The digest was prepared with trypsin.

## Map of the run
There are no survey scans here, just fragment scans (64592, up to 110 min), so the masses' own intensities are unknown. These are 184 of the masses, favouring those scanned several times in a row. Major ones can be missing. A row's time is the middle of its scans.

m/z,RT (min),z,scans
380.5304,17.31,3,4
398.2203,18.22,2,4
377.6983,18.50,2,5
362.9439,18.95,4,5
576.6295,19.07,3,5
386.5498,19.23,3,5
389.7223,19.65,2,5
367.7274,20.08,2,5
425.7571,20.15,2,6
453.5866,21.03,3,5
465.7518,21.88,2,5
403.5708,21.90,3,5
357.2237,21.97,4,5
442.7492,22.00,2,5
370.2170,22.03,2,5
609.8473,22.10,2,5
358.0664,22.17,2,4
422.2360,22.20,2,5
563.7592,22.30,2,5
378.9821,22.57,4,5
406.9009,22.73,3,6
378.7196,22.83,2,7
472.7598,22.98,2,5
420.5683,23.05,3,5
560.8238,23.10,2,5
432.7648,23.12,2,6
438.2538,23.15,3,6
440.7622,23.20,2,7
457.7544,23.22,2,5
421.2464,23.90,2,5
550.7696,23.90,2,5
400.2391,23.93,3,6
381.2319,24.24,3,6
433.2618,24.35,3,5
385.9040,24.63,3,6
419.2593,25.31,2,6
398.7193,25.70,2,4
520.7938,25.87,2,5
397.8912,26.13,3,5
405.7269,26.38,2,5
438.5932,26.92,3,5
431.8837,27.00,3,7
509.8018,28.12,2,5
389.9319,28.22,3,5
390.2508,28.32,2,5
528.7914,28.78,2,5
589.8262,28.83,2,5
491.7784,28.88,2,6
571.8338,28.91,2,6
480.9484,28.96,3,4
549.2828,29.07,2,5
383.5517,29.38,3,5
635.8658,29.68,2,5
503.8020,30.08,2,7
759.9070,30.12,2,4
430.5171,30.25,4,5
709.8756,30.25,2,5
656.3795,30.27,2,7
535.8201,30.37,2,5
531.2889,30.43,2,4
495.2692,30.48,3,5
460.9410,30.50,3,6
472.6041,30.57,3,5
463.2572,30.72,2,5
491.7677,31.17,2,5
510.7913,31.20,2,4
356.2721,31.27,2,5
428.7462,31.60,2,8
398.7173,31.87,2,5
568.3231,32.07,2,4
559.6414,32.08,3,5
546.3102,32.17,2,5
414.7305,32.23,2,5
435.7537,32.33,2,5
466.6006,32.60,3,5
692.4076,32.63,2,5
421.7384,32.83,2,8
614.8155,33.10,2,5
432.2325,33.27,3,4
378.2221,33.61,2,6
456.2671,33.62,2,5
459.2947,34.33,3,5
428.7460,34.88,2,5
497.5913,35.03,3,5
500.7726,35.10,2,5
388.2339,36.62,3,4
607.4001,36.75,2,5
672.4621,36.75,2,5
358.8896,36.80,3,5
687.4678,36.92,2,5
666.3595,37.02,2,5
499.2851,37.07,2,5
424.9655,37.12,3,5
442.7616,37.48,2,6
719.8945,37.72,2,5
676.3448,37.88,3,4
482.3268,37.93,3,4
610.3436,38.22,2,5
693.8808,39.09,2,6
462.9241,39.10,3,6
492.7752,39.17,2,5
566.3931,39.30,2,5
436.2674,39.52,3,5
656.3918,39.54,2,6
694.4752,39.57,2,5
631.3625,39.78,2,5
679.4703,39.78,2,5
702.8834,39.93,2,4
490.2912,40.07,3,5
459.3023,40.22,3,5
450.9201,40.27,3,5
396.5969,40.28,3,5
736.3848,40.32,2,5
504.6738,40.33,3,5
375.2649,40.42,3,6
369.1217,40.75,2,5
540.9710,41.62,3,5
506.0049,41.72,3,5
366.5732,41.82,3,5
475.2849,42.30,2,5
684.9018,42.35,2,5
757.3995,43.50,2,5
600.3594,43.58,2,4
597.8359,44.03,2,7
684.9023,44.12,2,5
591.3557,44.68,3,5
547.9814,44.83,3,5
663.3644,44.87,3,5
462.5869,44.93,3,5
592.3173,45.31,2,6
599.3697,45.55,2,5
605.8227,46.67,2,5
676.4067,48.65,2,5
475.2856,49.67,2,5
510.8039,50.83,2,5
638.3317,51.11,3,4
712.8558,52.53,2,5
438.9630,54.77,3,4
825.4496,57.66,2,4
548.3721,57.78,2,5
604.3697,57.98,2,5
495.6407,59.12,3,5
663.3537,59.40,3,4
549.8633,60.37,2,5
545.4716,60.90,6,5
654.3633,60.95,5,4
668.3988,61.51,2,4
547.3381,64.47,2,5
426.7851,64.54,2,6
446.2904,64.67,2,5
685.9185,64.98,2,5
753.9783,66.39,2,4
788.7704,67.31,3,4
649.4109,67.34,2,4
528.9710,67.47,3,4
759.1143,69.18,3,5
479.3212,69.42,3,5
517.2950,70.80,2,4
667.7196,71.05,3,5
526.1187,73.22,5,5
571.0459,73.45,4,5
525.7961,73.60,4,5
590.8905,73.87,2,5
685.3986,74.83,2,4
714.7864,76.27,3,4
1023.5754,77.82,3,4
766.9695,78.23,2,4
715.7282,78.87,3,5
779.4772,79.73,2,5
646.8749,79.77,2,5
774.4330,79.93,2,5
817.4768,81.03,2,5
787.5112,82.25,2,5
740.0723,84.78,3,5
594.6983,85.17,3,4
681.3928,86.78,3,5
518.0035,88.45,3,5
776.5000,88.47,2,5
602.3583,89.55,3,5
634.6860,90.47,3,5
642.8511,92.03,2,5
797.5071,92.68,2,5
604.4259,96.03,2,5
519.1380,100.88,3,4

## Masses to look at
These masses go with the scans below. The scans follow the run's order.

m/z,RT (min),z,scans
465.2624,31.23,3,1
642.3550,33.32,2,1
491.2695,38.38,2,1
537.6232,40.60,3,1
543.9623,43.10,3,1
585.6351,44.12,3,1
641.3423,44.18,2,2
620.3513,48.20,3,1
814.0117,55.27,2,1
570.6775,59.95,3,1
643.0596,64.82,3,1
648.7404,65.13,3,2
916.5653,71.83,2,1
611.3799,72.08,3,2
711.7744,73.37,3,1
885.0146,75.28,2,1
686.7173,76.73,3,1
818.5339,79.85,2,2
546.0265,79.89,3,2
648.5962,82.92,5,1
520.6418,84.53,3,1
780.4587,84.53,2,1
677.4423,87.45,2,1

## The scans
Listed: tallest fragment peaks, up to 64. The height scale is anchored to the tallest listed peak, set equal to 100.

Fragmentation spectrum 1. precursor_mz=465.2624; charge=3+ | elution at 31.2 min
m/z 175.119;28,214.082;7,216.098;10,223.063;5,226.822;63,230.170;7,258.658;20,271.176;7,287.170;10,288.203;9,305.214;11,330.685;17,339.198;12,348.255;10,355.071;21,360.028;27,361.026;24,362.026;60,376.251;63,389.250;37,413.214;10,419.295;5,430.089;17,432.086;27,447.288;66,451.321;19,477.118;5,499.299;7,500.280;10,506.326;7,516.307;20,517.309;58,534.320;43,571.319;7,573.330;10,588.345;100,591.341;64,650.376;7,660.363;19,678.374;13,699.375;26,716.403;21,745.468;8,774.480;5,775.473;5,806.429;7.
Ions assigned: y1 at 175.119; int SQ at 216.098; y2-NH3 at 271.176; y2 at 288.203; intact tag at 305.214; a1 at 348.255; b1 at 376.251; y3 at 389.250; a2 at 419.295; b2 at 447.288; y4-H2O at 499.299; y4-NH3 at 500.280; a3 at 506.326; b3-H2O at 516.307; y4 at 517.309; b3 at 534.320; y5-NH3 at 571.319; b4-H2O at 573.330; y5 at 588.345; b4 at 591.341; a5 at 650.376; b5-H2O at 660.363; b5 at 678.374; y6-NH3 at 699.375; y6 at 716.403; b6 at 806.429
First choice: [TMTpro]-AASGSQAQTLR - 99%

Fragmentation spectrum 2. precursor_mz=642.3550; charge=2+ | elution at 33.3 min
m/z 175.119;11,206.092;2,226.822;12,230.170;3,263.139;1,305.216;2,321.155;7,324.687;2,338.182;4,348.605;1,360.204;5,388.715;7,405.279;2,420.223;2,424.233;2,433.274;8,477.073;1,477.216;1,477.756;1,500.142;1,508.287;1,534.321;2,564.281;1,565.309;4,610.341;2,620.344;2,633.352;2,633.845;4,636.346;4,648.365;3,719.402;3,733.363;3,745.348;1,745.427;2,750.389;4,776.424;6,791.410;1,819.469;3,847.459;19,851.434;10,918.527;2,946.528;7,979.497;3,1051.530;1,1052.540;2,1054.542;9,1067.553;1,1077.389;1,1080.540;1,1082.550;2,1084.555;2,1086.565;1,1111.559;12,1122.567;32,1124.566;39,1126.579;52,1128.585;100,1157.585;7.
Ions assigned: y1 at 175.119; intact tag at 305.216; y2-NH3 at 321.155; y2 at 338.182; a1 at 405.279; y3-NH3 at 420.223; b1 at 433.274; y4 at 508.287; b2 at 534.321; y5 at 565.309; prec-H2O^2+ at 633.352; prec-NH3^2+ at 633.845; y6 at 636.346; b3 at 648.365; b4 at 719.402; y7-NH3 at 733.363; y7 at 750.389; b5 at 776.424; a6 at 819.469; b6 at 847.459; y8 at 851.434; a7 at 918.527; b7 at 946.528
First choice: [TMTpro]-QTNAGAVYR - 99%

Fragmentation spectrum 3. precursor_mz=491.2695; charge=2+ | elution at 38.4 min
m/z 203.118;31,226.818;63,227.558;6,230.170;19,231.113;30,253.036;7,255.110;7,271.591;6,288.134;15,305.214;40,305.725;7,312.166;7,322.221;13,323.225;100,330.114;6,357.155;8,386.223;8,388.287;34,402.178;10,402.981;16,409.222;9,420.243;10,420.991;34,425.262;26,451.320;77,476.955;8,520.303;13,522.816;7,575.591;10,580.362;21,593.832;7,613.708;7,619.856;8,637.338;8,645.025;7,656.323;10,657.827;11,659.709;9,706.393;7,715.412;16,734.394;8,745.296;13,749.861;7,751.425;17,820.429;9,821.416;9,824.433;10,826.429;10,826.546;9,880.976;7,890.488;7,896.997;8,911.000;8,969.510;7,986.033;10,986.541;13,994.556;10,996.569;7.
Ions assigned: nothing assigned
First choice: unidentified

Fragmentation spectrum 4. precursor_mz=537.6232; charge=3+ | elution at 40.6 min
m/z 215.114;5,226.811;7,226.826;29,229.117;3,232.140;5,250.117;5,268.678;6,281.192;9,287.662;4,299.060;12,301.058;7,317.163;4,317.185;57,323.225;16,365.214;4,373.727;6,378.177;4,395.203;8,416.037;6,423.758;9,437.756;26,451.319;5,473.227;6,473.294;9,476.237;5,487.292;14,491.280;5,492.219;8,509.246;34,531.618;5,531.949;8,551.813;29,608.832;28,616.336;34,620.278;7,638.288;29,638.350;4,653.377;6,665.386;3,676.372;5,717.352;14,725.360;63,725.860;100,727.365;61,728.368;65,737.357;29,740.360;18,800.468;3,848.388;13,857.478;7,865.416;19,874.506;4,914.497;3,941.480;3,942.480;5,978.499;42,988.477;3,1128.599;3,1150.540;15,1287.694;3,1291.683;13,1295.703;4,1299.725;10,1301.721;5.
Ions assigned: y2-NH3 at 215.114; int DL at 229.117; y2 at 232.140; b3^2+ at 317.185; b4-NH3^2+ at 365.214; b4^2+ at 373.727; y3-NH3 at 378.177; y3 at 395.203; b5^2+ at 437.756; b6^2+ at 487.292; y4-NH3 at 492.219; y4 at 509.246; prec-H2O^3+ at 531.618; prec-NH3^3+ at 531.949; b7^2+ at 551.813; b8^2+ at 608.832; b3-NH3 at 616.336; y5-H2O at 620.278; y5 at 638.288; y6 at 737.357; y7-NH3 at 848.388; b5-NH3 at 857.478; y7 at 865.416; b5 at 874.506; y8 at 978.499; y10 at 1150.540
First choice: [TMTpro]-RGDLQVENYGR - 99%

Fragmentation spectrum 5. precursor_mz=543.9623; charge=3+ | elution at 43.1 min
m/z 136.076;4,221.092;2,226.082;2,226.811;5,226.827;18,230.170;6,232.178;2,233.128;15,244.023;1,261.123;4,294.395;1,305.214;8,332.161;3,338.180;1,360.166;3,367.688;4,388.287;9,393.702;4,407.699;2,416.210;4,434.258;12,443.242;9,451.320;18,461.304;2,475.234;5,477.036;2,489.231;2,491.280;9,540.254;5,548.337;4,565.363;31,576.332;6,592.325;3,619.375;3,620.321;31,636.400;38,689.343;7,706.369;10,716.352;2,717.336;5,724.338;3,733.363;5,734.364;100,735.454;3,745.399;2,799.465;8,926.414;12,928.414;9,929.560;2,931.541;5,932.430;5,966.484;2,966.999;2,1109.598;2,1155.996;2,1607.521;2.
Ions assigned: immonium Y at 136.076; int PY-CO at 233.128; int PY at 261.123; intact tag at 305.214; int PYA at 332.161; b1 at 434.258; y1 at 451.320; b2 at 491.280; y2-NH3 at 548.337; y2 at 565.363; a3 at 592.325; y3-NH3 at 619.375; b3 at 620.321; y3 at 636.400; a4 at 706.369; b4-H2O at 716.352; b4-NH3 at 717.336; b4 at 734.364; y4 at 799.465
First choice: [TMTpro]-EGENPYANK[TMTpro] - 99%

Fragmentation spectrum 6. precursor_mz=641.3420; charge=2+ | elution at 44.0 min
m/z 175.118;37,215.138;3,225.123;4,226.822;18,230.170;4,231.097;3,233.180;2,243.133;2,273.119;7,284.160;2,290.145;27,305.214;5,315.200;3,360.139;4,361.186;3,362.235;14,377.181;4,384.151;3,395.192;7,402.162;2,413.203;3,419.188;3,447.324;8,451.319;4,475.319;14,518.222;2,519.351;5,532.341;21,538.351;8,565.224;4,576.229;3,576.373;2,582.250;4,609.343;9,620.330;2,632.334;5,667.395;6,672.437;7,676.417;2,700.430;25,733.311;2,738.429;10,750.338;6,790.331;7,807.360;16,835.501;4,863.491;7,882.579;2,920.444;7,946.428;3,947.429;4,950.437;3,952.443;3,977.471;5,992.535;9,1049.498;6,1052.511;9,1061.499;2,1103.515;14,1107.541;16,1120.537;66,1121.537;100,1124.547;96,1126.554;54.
Ions assigned: y1 at 175.118; y2-NH3 at 273.119; y2 at 290.145; intact tag at 305.214; b1 at 362.235; y3-NH3 at 402.162; y3 at 419.188; a2 at 447.324; b2 at 475.319; b3 at 532.341; y4-NH3 at 565.224; int PAYED at 576.229; y4 at 582.250; prec-H2O^2+ at 632.334; a5 at 672.437; b5 at 700.430; y6-NH3 at 733.311; y6 at 750.338; y7-NH3 at 790.331; y7 at 807.360; a6 at 835.501; b6 at 863.491; y8 at 920.444; b7 at 992.535
First choice: [TMTpro]-GIGPAYEDR - 99%

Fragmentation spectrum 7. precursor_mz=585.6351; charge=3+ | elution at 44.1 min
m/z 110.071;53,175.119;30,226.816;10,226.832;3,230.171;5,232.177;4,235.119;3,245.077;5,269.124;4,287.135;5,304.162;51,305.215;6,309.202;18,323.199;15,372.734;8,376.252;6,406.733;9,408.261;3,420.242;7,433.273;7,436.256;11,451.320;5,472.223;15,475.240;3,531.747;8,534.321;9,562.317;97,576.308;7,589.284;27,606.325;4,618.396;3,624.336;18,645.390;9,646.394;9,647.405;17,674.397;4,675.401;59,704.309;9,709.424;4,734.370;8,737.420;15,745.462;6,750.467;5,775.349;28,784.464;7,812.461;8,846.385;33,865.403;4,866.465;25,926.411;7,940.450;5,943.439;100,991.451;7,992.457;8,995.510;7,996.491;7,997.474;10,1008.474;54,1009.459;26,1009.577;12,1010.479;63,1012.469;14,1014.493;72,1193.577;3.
Ions assigned: immonium H at 110.071; y1 at 175.119; int HP at 235.119; intact tag at 305.215; b1 at 376.252; b5^2+ at 406.733; b2 at 433.273; y8^2+ at 472.223; y3 at 475.240; y9-H2O^2+ at 531.747; a3 at 534.321; b3 at 562.317; y4 at 589.284; a4 at 647.405; b4 at 675.401; y5 at 704.309; y6 at 775.349; a5 at 784.464; b5 at 812.461; y7 at 846.385; y8-NH3 at 926.411; y8 at 943.439; y10 at 1193.577
First choice: [TMTpro]-AGEIHPAADNNWR - 99%
Probable second peptide in the scan: [TMTpro]-MSTIEER (2+), giving y2 at 304.162; b3 at 624.336; y6 at 734.370; b4 at 737.420; b5 at 866.465; b6 at 995.510

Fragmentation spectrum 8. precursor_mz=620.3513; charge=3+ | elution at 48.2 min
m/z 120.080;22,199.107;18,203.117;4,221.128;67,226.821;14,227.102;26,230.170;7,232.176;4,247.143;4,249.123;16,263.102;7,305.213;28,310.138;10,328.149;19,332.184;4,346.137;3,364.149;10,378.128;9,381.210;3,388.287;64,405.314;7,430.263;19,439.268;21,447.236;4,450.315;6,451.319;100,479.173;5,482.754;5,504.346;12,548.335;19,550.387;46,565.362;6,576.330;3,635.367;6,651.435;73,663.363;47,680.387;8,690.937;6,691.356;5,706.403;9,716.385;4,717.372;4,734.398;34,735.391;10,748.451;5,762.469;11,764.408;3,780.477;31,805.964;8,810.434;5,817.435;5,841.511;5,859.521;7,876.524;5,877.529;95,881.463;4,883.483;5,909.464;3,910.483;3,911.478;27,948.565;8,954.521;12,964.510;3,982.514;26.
Ions assigned: immonium F at 120.080; int PE-CO at 199.107; a2 at 221.128; int PE at 227.102; b2 at 249.123; int FD at 263.102; intact tag at 305.213; int PET-H2O at 310.138; int PET at 328.149; b3-H2O at 346.137; b3 at 364.149; int FDD at 378.128; y5-H2O^2+ at 430.263; y5^2+ at 439.268; b5-H2O^2+ at 447.236; y1 at 451.319; b4 at 479.173; b6-H2O^2+ at 482.754; int K[TMTpro]A at 504.346; int DK[TMTpro] at 548.335; y2 at 550.387; y3 at 651.435; int DDK[TMTpro] at 663.363; y7^2+ at 690.937; int DDK[TMTpro]A at 734.398; y8^2+ at 748.451; y4-H2O at 762.469; y4 at 780.477; y9^2+ at 805.964; int FDDK[TMTpro] at 810.434; y5-H2O at 859.521; y5 at 877.529; a5 at 883.483; b5 at 911.478; y6 at 948.565; a6 at 954.521; b6-H2O at 964.510; b6 at 982.514
First choice: TFDDK[TMTpro]APETVK[TMTpro] - 99%

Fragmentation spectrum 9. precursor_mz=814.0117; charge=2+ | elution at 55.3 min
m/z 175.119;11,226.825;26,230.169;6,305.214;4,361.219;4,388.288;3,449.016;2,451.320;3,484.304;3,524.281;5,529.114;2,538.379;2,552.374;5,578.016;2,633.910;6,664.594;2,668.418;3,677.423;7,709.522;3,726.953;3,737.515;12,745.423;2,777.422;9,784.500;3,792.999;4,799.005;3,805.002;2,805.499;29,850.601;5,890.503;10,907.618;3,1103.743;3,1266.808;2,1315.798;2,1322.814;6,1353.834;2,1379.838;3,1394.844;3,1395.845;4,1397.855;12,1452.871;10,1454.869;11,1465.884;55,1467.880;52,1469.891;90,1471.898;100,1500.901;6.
Ions assigned: y1 at 175.119; intact tag at 305.214; y3 at 361.219; y4 at 524.281; b5^2+ at 552.374; b6^2+ at 633.910; b7-H2O^2+ at 668.418; b7^2+ at 677.423; a1 at 709.522; b8^2+ at 726.953; b1 at 737.515; y7 at 777.422; prec-H2O^2+ at 805.002; prec-NH3^2+ at 805.499; b2 at 850.601; y8 at 890.503; b3 at 907.618; b5 at 1103.743; b6 at 1266.808; b7 at 1353.834
First choice: [TMTpro]-K[TMTpro]LGPVYSVR - 99%

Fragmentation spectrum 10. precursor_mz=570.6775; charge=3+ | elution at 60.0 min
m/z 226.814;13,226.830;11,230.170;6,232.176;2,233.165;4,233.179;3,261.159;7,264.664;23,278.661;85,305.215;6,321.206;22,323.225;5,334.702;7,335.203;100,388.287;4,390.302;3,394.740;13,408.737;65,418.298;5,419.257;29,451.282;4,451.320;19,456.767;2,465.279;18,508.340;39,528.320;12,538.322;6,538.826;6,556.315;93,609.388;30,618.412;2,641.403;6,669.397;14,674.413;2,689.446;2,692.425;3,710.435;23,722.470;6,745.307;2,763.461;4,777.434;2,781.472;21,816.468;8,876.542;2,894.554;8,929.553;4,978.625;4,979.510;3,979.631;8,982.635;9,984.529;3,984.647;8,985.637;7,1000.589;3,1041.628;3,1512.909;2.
Ions assigned: int LF-CO at 233.165; int LF at 261.159; b2^2+ at 278.661; intact tag at 305.215; b3^2+ at 335.203; b4^2+ at 408.737; b1 at 419.257; y1 at 451.320; b5-NH3^2+ at 456.767; b5^2+ at 465.279; y2 at 508.340; a2 at 528.320; b2 at 556.315; y3 at 609.388; a3 at 641.403; b3 at 669.397; y4-H2O at 692.425; y4 at 710.435; y5-H2O at 763.461; y5 at 781.472; b4 at 816.468; y6-H2O at 876.542; y6 at 894.554; b5 at 929.553; b6 at 1000.589; y7 at 1041.628
First choice: [TMTpro]-NHLFLATTGK[TMTpro] - 99%

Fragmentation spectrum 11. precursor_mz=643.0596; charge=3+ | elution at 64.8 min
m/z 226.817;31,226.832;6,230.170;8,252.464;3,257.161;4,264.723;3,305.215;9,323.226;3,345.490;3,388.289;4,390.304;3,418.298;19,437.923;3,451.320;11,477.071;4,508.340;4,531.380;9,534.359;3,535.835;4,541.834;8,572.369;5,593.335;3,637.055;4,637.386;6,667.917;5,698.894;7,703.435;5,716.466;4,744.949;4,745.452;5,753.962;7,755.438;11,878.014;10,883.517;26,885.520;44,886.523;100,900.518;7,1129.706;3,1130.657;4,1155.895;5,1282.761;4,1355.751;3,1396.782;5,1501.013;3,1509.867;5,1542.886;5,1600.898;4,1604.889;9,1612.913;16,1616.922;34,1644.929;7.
Ions assigned: y2-NH3 at 257.161; intact tag at 305.215; a1 at 390.304; b1 at 418.298; b2 at 531.380; y7^2+ at 541.834; y5 at 593.335; prec-H2O^3+ at 637.055; prec-NH3^3+ at 637.386; b7^2+ at 667.917; y10^2+ at 698.894; b8^2+ at 703.435; b4 at 716.466; b9-H2O^2+ at 744.949; b9-NH3^2+ at 745.452; b9^2+ at 753.962; y11^2+ at 755.438; y10 at 1396.782; y11 at 1509.867
First choice: [TMTpro]-LINAEGK[TMTpro]ATFVR - 99%

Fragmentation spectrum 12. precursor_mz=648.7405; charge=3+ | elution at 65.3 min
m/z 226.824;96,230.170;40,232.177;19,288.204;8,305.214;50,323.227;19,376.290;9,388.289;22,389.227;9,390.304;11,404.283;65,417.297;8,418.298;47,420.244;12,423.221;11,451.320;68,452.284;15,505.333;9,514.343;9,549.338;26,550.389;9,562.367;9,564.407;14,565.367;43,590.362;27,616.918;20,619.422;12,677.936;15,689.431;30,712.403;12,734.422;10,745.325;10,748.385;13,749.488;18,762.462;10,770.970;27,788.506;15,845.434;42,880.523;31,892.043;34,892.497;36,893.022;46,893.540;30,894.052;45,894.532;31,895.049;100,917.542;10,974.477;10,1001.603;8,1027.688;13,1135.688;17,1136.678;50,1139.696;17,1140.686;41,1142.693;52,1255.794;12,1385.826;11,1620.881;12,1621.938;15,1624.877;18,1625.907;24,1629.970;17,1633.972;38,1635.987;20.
Ions assigned: intact tag at 305.214; a1 at 376.290; b1 at 404.283; y1 at 451.320; y4-H2O^2+ at 505.333; y4^2+ at 514.343; a2 at 562.367; b2 at 590.362; y7^2+ at 677.936; b3 at 689.431; y8-NH3^2+ at 762.462; y8^2+ at 770.970; b4 at 788.506; b5 at 917.542; y5-NH3 at 1139.696; y6 at 1255.794
First choice: [TMTpro]-VWVVEGSK[TMTpro]K[TMTpro] - 99%
Probable second peptide in the scan: [TMTpro]-FLM[Oxidation]EEEPTTEEIR (3+), giving y2 at 288.204; b2 at 565.367; b3 at 712.403; y6 at 748.385; y7 at 845.434; y8 at 974.477

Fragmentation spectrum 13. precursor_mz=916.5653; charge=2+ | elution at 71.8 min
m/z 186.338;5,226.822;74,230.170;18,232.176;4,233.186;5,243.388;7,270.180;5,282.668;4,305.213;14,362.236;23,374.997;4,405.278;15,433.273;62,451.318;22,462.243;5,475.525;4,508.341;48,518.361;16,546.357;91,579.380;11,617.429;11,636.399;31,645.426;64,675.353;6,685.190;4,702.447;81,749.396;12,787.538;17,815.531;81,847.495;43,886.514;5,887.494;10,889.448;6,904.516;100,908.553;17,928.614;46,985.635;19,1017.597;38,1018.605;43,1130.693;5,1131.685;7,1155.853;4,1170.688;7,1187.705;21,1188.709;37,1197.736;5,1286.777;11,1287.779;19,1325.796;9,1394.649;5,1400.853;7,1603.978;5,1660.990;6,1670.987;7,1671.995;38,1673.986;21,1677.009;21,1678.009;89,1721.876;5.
Ions assigned: int IVG at 270.180; intact tag at 305.213; b1 at 362.236; a2 at 405.278; b2 at 433.273; y1 at 451.318; y2 at 508.341; a3 at 518.361; b3 at 546.357; y3 at 579.380; a4 at 617.429; y4 at 636.399; b4 at 645.426; b5 at 702.447; a6 at 787.538; b6 at 815.531; y6 at 847.495; y7-NH3 at 887.494; y7 at 904.516; b7 at 928.614; b8 at 985.635; y8 at 1017.597; y8 isotope at 1018.605; y9 at 1130.693; y10-NH3 at 1170.688; y10 at 1187.705; y11 at 1286.777
First choice: [TMTpro]-GAIVGIIGPNGAGK[TMTpro] - 99%

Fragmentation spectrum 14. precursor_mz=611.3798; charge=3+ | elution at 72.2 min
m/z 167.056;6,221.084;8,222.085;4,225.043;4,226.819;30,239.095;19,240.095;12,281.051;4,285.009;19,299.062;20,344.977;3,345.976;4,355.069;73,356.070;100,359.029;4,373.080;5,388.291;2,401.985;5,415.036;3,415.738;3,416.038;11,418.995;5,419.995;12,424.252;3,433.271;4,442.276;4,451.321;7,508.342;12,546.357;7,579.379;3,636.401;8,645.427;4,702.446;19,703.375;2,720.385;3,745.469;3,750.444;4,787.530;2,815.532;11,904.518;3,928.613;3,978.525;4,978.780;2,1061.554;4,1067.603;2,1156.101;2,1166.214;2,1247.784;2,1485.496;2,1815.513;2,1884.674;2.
Same neutral mass as scan 13, at another charge and at about the same time. Recurring here: that scan's b5, b6, b7, y1, y2, y3, y4 and y7.
Ions assigned: y6-NH3^2+ at 415.738; y6^2+ at 424.252; b2 at 433.271; y1 at 451.321; y2 at 508.342; b3 at 546.357; y3 at 579.379; y4 at 636.401; b4 at 645.427; b5 at 702.446; y5 at 750.444; b6 at 815.532; y7 at 904.518; b7 at 928.613
First choice: [TMTpro]-GAIVGIIGPNGAGK[TMTpro] - 99%

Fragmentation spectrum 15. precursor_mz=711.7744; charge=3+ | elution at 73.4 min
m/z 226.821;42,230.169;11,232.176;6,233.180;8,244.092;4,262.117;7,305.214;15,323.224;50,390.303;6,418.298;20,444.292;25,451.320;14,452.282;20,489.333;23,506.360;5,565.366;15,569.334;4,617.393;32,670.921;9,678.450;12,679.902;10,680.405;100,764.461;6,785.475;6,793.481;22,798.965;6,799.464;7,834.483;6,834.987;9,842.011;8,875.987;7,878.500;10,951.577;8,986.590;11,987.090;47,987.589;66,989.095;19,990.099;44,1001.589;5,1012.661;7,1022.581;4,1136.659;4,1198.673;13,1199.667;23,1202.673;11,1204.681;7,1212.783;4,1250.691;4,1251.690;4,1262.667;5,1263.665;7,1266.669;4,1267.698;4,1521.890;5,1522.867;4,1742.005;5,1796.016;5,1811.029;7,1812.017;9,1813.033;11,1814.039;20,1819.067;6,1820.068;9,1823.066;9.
Ions assigned: intact tag at 305.214; y1 at 451.320; b1 at 452.282; b2 at 565.366; y6^2+ at 670.921; b3 at 678.450; b4 at 793.481; y3 at 1012.661; b6 at 1022.581; y5 at 1212.783; b8 at 1250.691; b8 isotope at 1251.690
First choice: [TMTpro]-FLLDQTVEK[TMTpro]K[TMTpro] - 90%

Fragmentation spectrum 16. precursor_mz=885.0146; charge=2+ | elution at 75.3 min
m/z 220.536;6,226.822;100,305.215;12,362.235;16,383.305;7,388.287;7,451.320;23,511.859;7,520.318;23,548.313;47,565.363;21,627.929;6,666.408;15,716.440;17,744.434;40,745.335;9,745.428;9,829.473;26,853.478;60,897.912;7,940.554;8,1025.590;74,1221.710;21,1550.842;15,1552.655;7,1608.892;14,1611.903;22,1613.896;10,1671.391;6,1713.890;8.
Ions assigned: intact tag at 305.215; b1 at 362.235; y1 at 451.320; a2 at 520.318; b2 at 548.313; y2 at 565.363; y3 at 666.408; a4 at 716.440; b4 at 744.434; y4 at 829.473; b6 at 940.554; y6 at 1025.590; y8 at 1221.710
First choice: [TMTpro]-GWPVPVYTNK[TMTpro] - 99%

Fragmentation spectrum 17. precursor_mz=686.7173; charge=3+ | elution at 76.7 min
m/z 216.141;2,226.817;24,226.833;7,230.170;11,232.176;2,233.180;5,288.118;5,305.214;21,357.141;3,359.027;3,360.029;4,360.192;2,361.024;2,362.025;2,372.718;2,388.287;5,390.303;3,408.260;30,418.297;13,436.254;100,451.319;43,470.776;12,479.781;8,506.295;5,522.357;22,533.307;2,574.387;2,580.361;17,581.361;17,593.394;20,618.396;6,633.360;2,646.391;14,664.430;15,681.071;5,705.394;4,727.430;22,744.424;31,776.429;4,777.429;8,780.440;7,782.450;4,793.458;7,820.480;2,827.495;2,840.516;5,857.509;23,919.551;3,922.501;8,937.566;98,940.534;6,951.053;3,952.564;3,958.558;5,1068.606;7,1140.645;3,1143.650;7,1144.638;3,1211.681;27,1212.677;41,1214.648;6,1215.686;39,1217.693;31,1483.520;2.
Ions assigned: int TAD at 288.118; intact tag at 305.214; a1 at 390.303; b1 at 418.297; y1 at 451.319; y2 at 522.357; b2 at 581.361; y3 at 593.394; y4 at 664.430; b3 at 744.424; y5 at 827.495; b4 at 857.509; b5 at 958.558
First choice: [TMTpro]-IYYITADSYAAAK[TMTpro] - 99%

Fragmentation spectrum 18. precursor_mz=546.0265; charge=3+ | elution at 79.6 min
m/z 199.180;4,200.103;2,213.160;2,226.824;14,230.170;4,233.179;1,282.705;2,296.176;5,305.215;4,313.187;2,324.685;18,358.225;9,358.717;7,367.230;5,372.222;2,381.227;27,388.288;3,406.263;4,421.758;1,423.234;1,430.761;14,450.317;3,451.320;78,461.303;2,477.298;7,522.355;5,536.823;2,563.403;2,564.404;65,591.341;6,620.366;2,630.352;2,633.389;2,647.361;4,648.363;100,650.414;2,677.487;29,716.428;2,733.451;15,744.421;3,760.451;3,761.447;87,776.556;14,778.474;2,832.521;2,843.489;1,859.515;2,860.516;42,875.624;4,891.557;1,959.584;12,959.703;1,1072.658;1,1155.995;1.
Ions assigned: int IV at 213.160; y2^2+ at 282.705; intact tag at 305.215; b1 at 406.263; y1 at 451.320; b2 at 477.298; y2 at 564.404; b3 at 591.341; a4 at 620.366; b4-H2O at 630.352; b4 at 648.363; y3 at 677.487; a5 at 733.451; b5-NH3 at 744.421; b5 at 761.447; y4 at 776.556; a6 at 832.521; b6-NH3 at 843.489; b6 at 860.516; y5 at 875.624; b7 at 959.584; b8 at 1072.658
First choice: [TMTpro]-TANGIVVLIK[TMTpro] - 99%

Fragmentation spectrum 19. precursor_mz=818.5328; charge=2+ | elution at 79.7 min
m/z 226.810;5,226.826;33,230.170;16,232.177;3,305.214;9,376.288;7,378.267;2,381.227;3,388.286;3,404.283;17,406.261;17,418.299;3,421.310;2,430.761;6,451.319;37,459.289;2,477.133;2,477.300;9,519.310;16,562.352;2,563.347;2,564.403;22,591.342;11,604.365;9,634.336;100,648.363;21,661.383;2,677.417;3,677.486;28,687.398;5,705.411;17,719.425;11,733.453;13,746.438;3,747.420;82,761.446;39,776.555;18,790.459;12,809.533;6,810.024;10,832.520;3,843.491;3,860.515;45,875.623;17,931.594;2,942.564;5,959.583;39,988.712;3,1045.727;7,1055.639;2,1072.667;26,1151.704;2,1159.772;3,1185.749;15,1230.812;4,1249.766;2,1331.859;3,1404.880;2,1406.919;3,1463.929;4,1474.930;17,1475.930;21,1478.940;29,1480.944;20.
Same neutral mass as scan 18, at another charge and at about the same time. The peaks in common include scan 18's b6, b7, b8, y1, y2, y3, y4 and y5.
Ions assigned: intact tag at 305.214; a1 at 378.267; b1 at 406.261; y1 at 451.319; b2-H2O at 459.289; b2 at 477.300; a3 at 563.347; y2 at 564.403; b3 at 591.342; b4 at 648.363; y3 at 677.486; a5 at 733.453; b5 at 761.446; y4 at 776.555; prec-H2O^2+ at 809.533; prec-NH3^2+ at 810.024; a6 at 832.520; b6-NH3 at 843.491; b6 at 860.515; y5 at 875.623; a7 at 931.594; b7-NH3 at 942.564; b7 at 959.583; y6 at 988.712; y7 at 1045.727; b8-NH3 at 1055.639; b8 at 1072.667; y8 at 1159.772; b9 at 1185.749; y9 at 1230.812
First choice: [TMTpro]-TANGIVVLIK[TMTpro] - 99%

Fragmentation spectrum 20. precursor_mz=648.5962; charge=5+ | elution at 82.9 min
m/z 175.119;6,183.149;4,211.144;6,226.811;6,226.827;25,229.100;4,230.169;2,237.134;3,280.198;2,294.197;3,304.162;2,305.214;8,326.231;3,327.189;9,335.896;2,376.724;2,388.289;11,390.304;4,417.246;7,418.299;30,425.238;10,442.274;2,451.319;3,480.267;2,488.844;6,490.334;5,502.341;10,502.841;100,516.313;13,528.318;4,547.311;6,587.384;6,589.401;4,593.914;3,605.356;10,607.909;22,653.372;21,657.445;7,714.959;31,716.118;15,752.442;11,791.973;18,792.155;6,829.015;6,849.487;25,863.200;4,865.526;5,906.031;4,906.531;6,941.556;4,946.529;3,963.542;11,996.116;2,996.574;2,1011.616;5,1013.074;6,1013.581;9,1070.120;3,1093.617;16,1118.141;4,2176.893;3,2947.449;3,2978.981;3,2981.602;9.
Ions assigned: y1 at 175.119; int PL-CO at 183.149; int PL at 211.144; int PM at 229.100; int VH at 237.134; y2 at 304.162; intact tag at 305.214; y5^2+ at 327.189; y6^2+ at 376.724; a1 at 390.304; y3 at 417.246; b1 at 418.299; int PLVD at 425.238; int GK[TMTpro] at 490.334; b4^2+ at 502.841; y4 at 516.313; y11^3+ at 528.318; y9^2+ at 547.311; int PGK[TMTpro] at 587.384; int N[Deamidated]GK[TMTpro] at 605.356; b6^2+ at 607.909; y5 at 653.372; b7^2+ at 657.445; b8^2+ at 714.959; b12^3+ at 716.118; y6 at 752.442; y11^2+ at 791.973; b14^3+ at 792.155; b10^2+ at 829.015; y12^2+ at 849.487; y7 at 865.526; y13^2+ at 906.031; y13^2+ isotope at 906.531; y14^2+ at 963.542; y8 at 996.574; y15^2+ at 1013.074; y15^2+ isotope at 1013.581; y9 at 1093.617; y17^2+ at 1118.141
First choice: [TMTpro]-LPGK[TMTpro]PLVDIN[Deamidated]GK[TMTpro]PMIVHVLER - 99%

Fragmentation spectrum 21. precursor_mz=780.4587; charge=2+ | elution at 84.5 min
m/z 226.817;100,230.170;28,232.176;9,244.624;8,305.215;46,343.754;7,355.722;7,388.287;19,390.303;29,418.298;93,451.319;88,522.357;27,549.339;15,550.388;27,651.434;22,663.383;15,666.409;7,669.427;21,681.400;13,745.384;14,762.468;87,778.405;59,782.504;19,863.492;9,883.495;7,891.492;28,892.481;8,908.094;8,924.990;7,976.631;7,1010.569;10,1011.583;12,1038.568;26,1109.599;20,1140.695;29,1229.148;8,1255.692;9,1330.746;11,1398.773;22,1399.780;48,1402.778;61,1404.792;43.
Ions assigned: intact tag at 305.215; a1 at 390.303; b1 at 418.298; y1 at 451.319; y2 at 522.357; b2 at 549.339; b3 at 663.383; y3 at 669.427; b4 at 778.405; y4 at 782.504; a5 at 863.492; b5 at 891.492; a6 at 1010.569; y6 at 1011.583; b6 at 1038.568; b7 at 1109.599
First choice: [TMTpro]-LMNDLFAK[TMTpro] - 99%

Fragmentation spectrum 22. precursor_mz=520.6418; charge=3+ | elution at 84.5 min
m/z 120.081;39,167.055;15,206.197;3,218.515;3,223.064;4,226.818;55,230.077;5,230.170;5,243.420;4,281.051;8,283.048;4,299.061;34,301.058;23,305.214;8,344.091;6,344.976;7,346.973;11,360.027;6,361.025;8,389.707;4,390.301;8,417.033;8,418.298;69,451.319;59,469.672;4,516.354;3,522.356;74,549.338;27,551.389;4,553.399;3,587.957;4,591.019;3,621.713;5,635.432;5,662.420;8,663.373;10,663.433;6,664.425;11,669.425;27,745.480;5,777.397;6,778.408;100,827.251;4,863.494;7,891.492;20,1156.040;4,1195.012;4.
The same neutral mass as scan 21, in a different charge state and at about the same time. Shared peaks include that scan's b1, b2, b4, b5, y1, y2 and y3.
Ions assigned: immonium F at 120.081; int ND at 230.077; intact tag at 305.214; a1 at 390.301; b1 at 418.298; y1 at 451.319; y2 at 522.356; b2 at 549.338; y3 at 669.425; b4 at 778.408; a5 at 863.494; b5 at 891.492
First choice: [TMTpro]-LMNDLFAK[TMTpro] - 99%

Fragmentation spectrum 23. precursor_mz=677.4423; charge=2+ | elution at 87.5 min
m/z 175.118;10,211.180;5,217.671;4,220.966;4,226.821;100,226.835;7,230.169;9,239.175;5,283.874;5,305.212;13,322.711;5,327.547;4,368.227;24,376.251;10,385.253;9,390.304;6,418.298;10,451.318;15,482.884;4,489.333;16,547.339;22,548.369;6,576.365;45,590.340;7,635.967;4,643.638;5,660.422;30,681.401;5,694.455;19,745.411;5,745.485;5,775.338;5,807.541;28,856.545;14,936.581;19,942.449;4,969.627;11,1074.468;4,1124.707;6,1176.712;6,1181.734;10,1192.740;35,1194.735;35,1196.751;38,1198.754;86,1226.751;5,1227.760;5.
Ions assigned: y1 at 175.118; intact tag at 305.212; y3-NH3 at 368.227; y3 at 385.253; a1 at 390.304; b1 at 418.298; b2 at 547.339; b3 at 660.422; y6 at 694.455; y7 at 807.541; b5 at 856.545; y8 at 936.581; b6 at 969.627
First choice: [TMTpro]-IEIPVLPLR - 99%

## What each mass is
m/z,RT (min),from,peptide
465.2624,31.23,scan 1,[TMTpro]-AASGSQAQTLR
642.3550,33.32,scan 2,[TMTpro]-QTNAGAVYR
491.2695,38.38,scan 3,unknown
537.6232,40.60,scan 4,[TMTpro]-RGDLQVENYGR
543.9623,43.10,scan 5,[TMTpro]-EGENPYANK[TMTpro]
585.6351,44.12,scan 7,[TMTpro]-AGEIHPAADNNWR
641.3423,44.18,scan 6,[TMTpro]-GIGPAYEDR
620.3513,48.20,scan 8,TFDDK[TMTpro]APETVK[TMTpro]
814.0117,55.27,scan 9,[TMTpro]-K[TMTpro]LGPVYSVR
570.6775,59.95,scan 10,[TMTpro]-NHLFLATTGK[TMTpro]
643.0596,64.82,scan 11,[TMTpro]-LINAEGK[TMTpro]ATFVR
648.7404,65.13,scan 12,[TMTpro]-VWVVEGSK[TMTpro]K[TMTpro]
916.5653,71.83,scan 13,[TMTpro]-GAIVGIIGPNGAGK[TMTpro]
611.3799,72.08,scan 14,[TMTpro]-GAIVGIIGPNGAGK[TMTpro]
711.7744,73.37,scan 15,[TMTpro]-FLLDQTVEK[TMTpro]K[TMTpro]
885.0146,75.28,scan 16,[TMTpro]-GWPVPVYTNK[TMTpro]
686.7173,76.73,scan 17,[TMTpro]-IYYITADSYAAAK[TMTpro]
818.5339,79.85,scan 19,[TMTpro]-TANGIVVLIK[TMTpro]
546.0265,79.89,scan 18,[TMTpro]-TANGIVVLIK[TMTpro]
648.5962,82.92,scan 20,[TMTpro]-LPGK[TMTpro]PLVDIN[Deamidated]GK[TMTpro]PMIVHVLER
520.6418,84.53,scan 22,[TMTpro]-LMNDLFAK[TMTpro]
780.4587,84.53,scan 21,[TMTpro]-LMNDLFAK[TMTpro]
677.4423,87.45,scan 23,[TMTpro]-IEIPVLPLR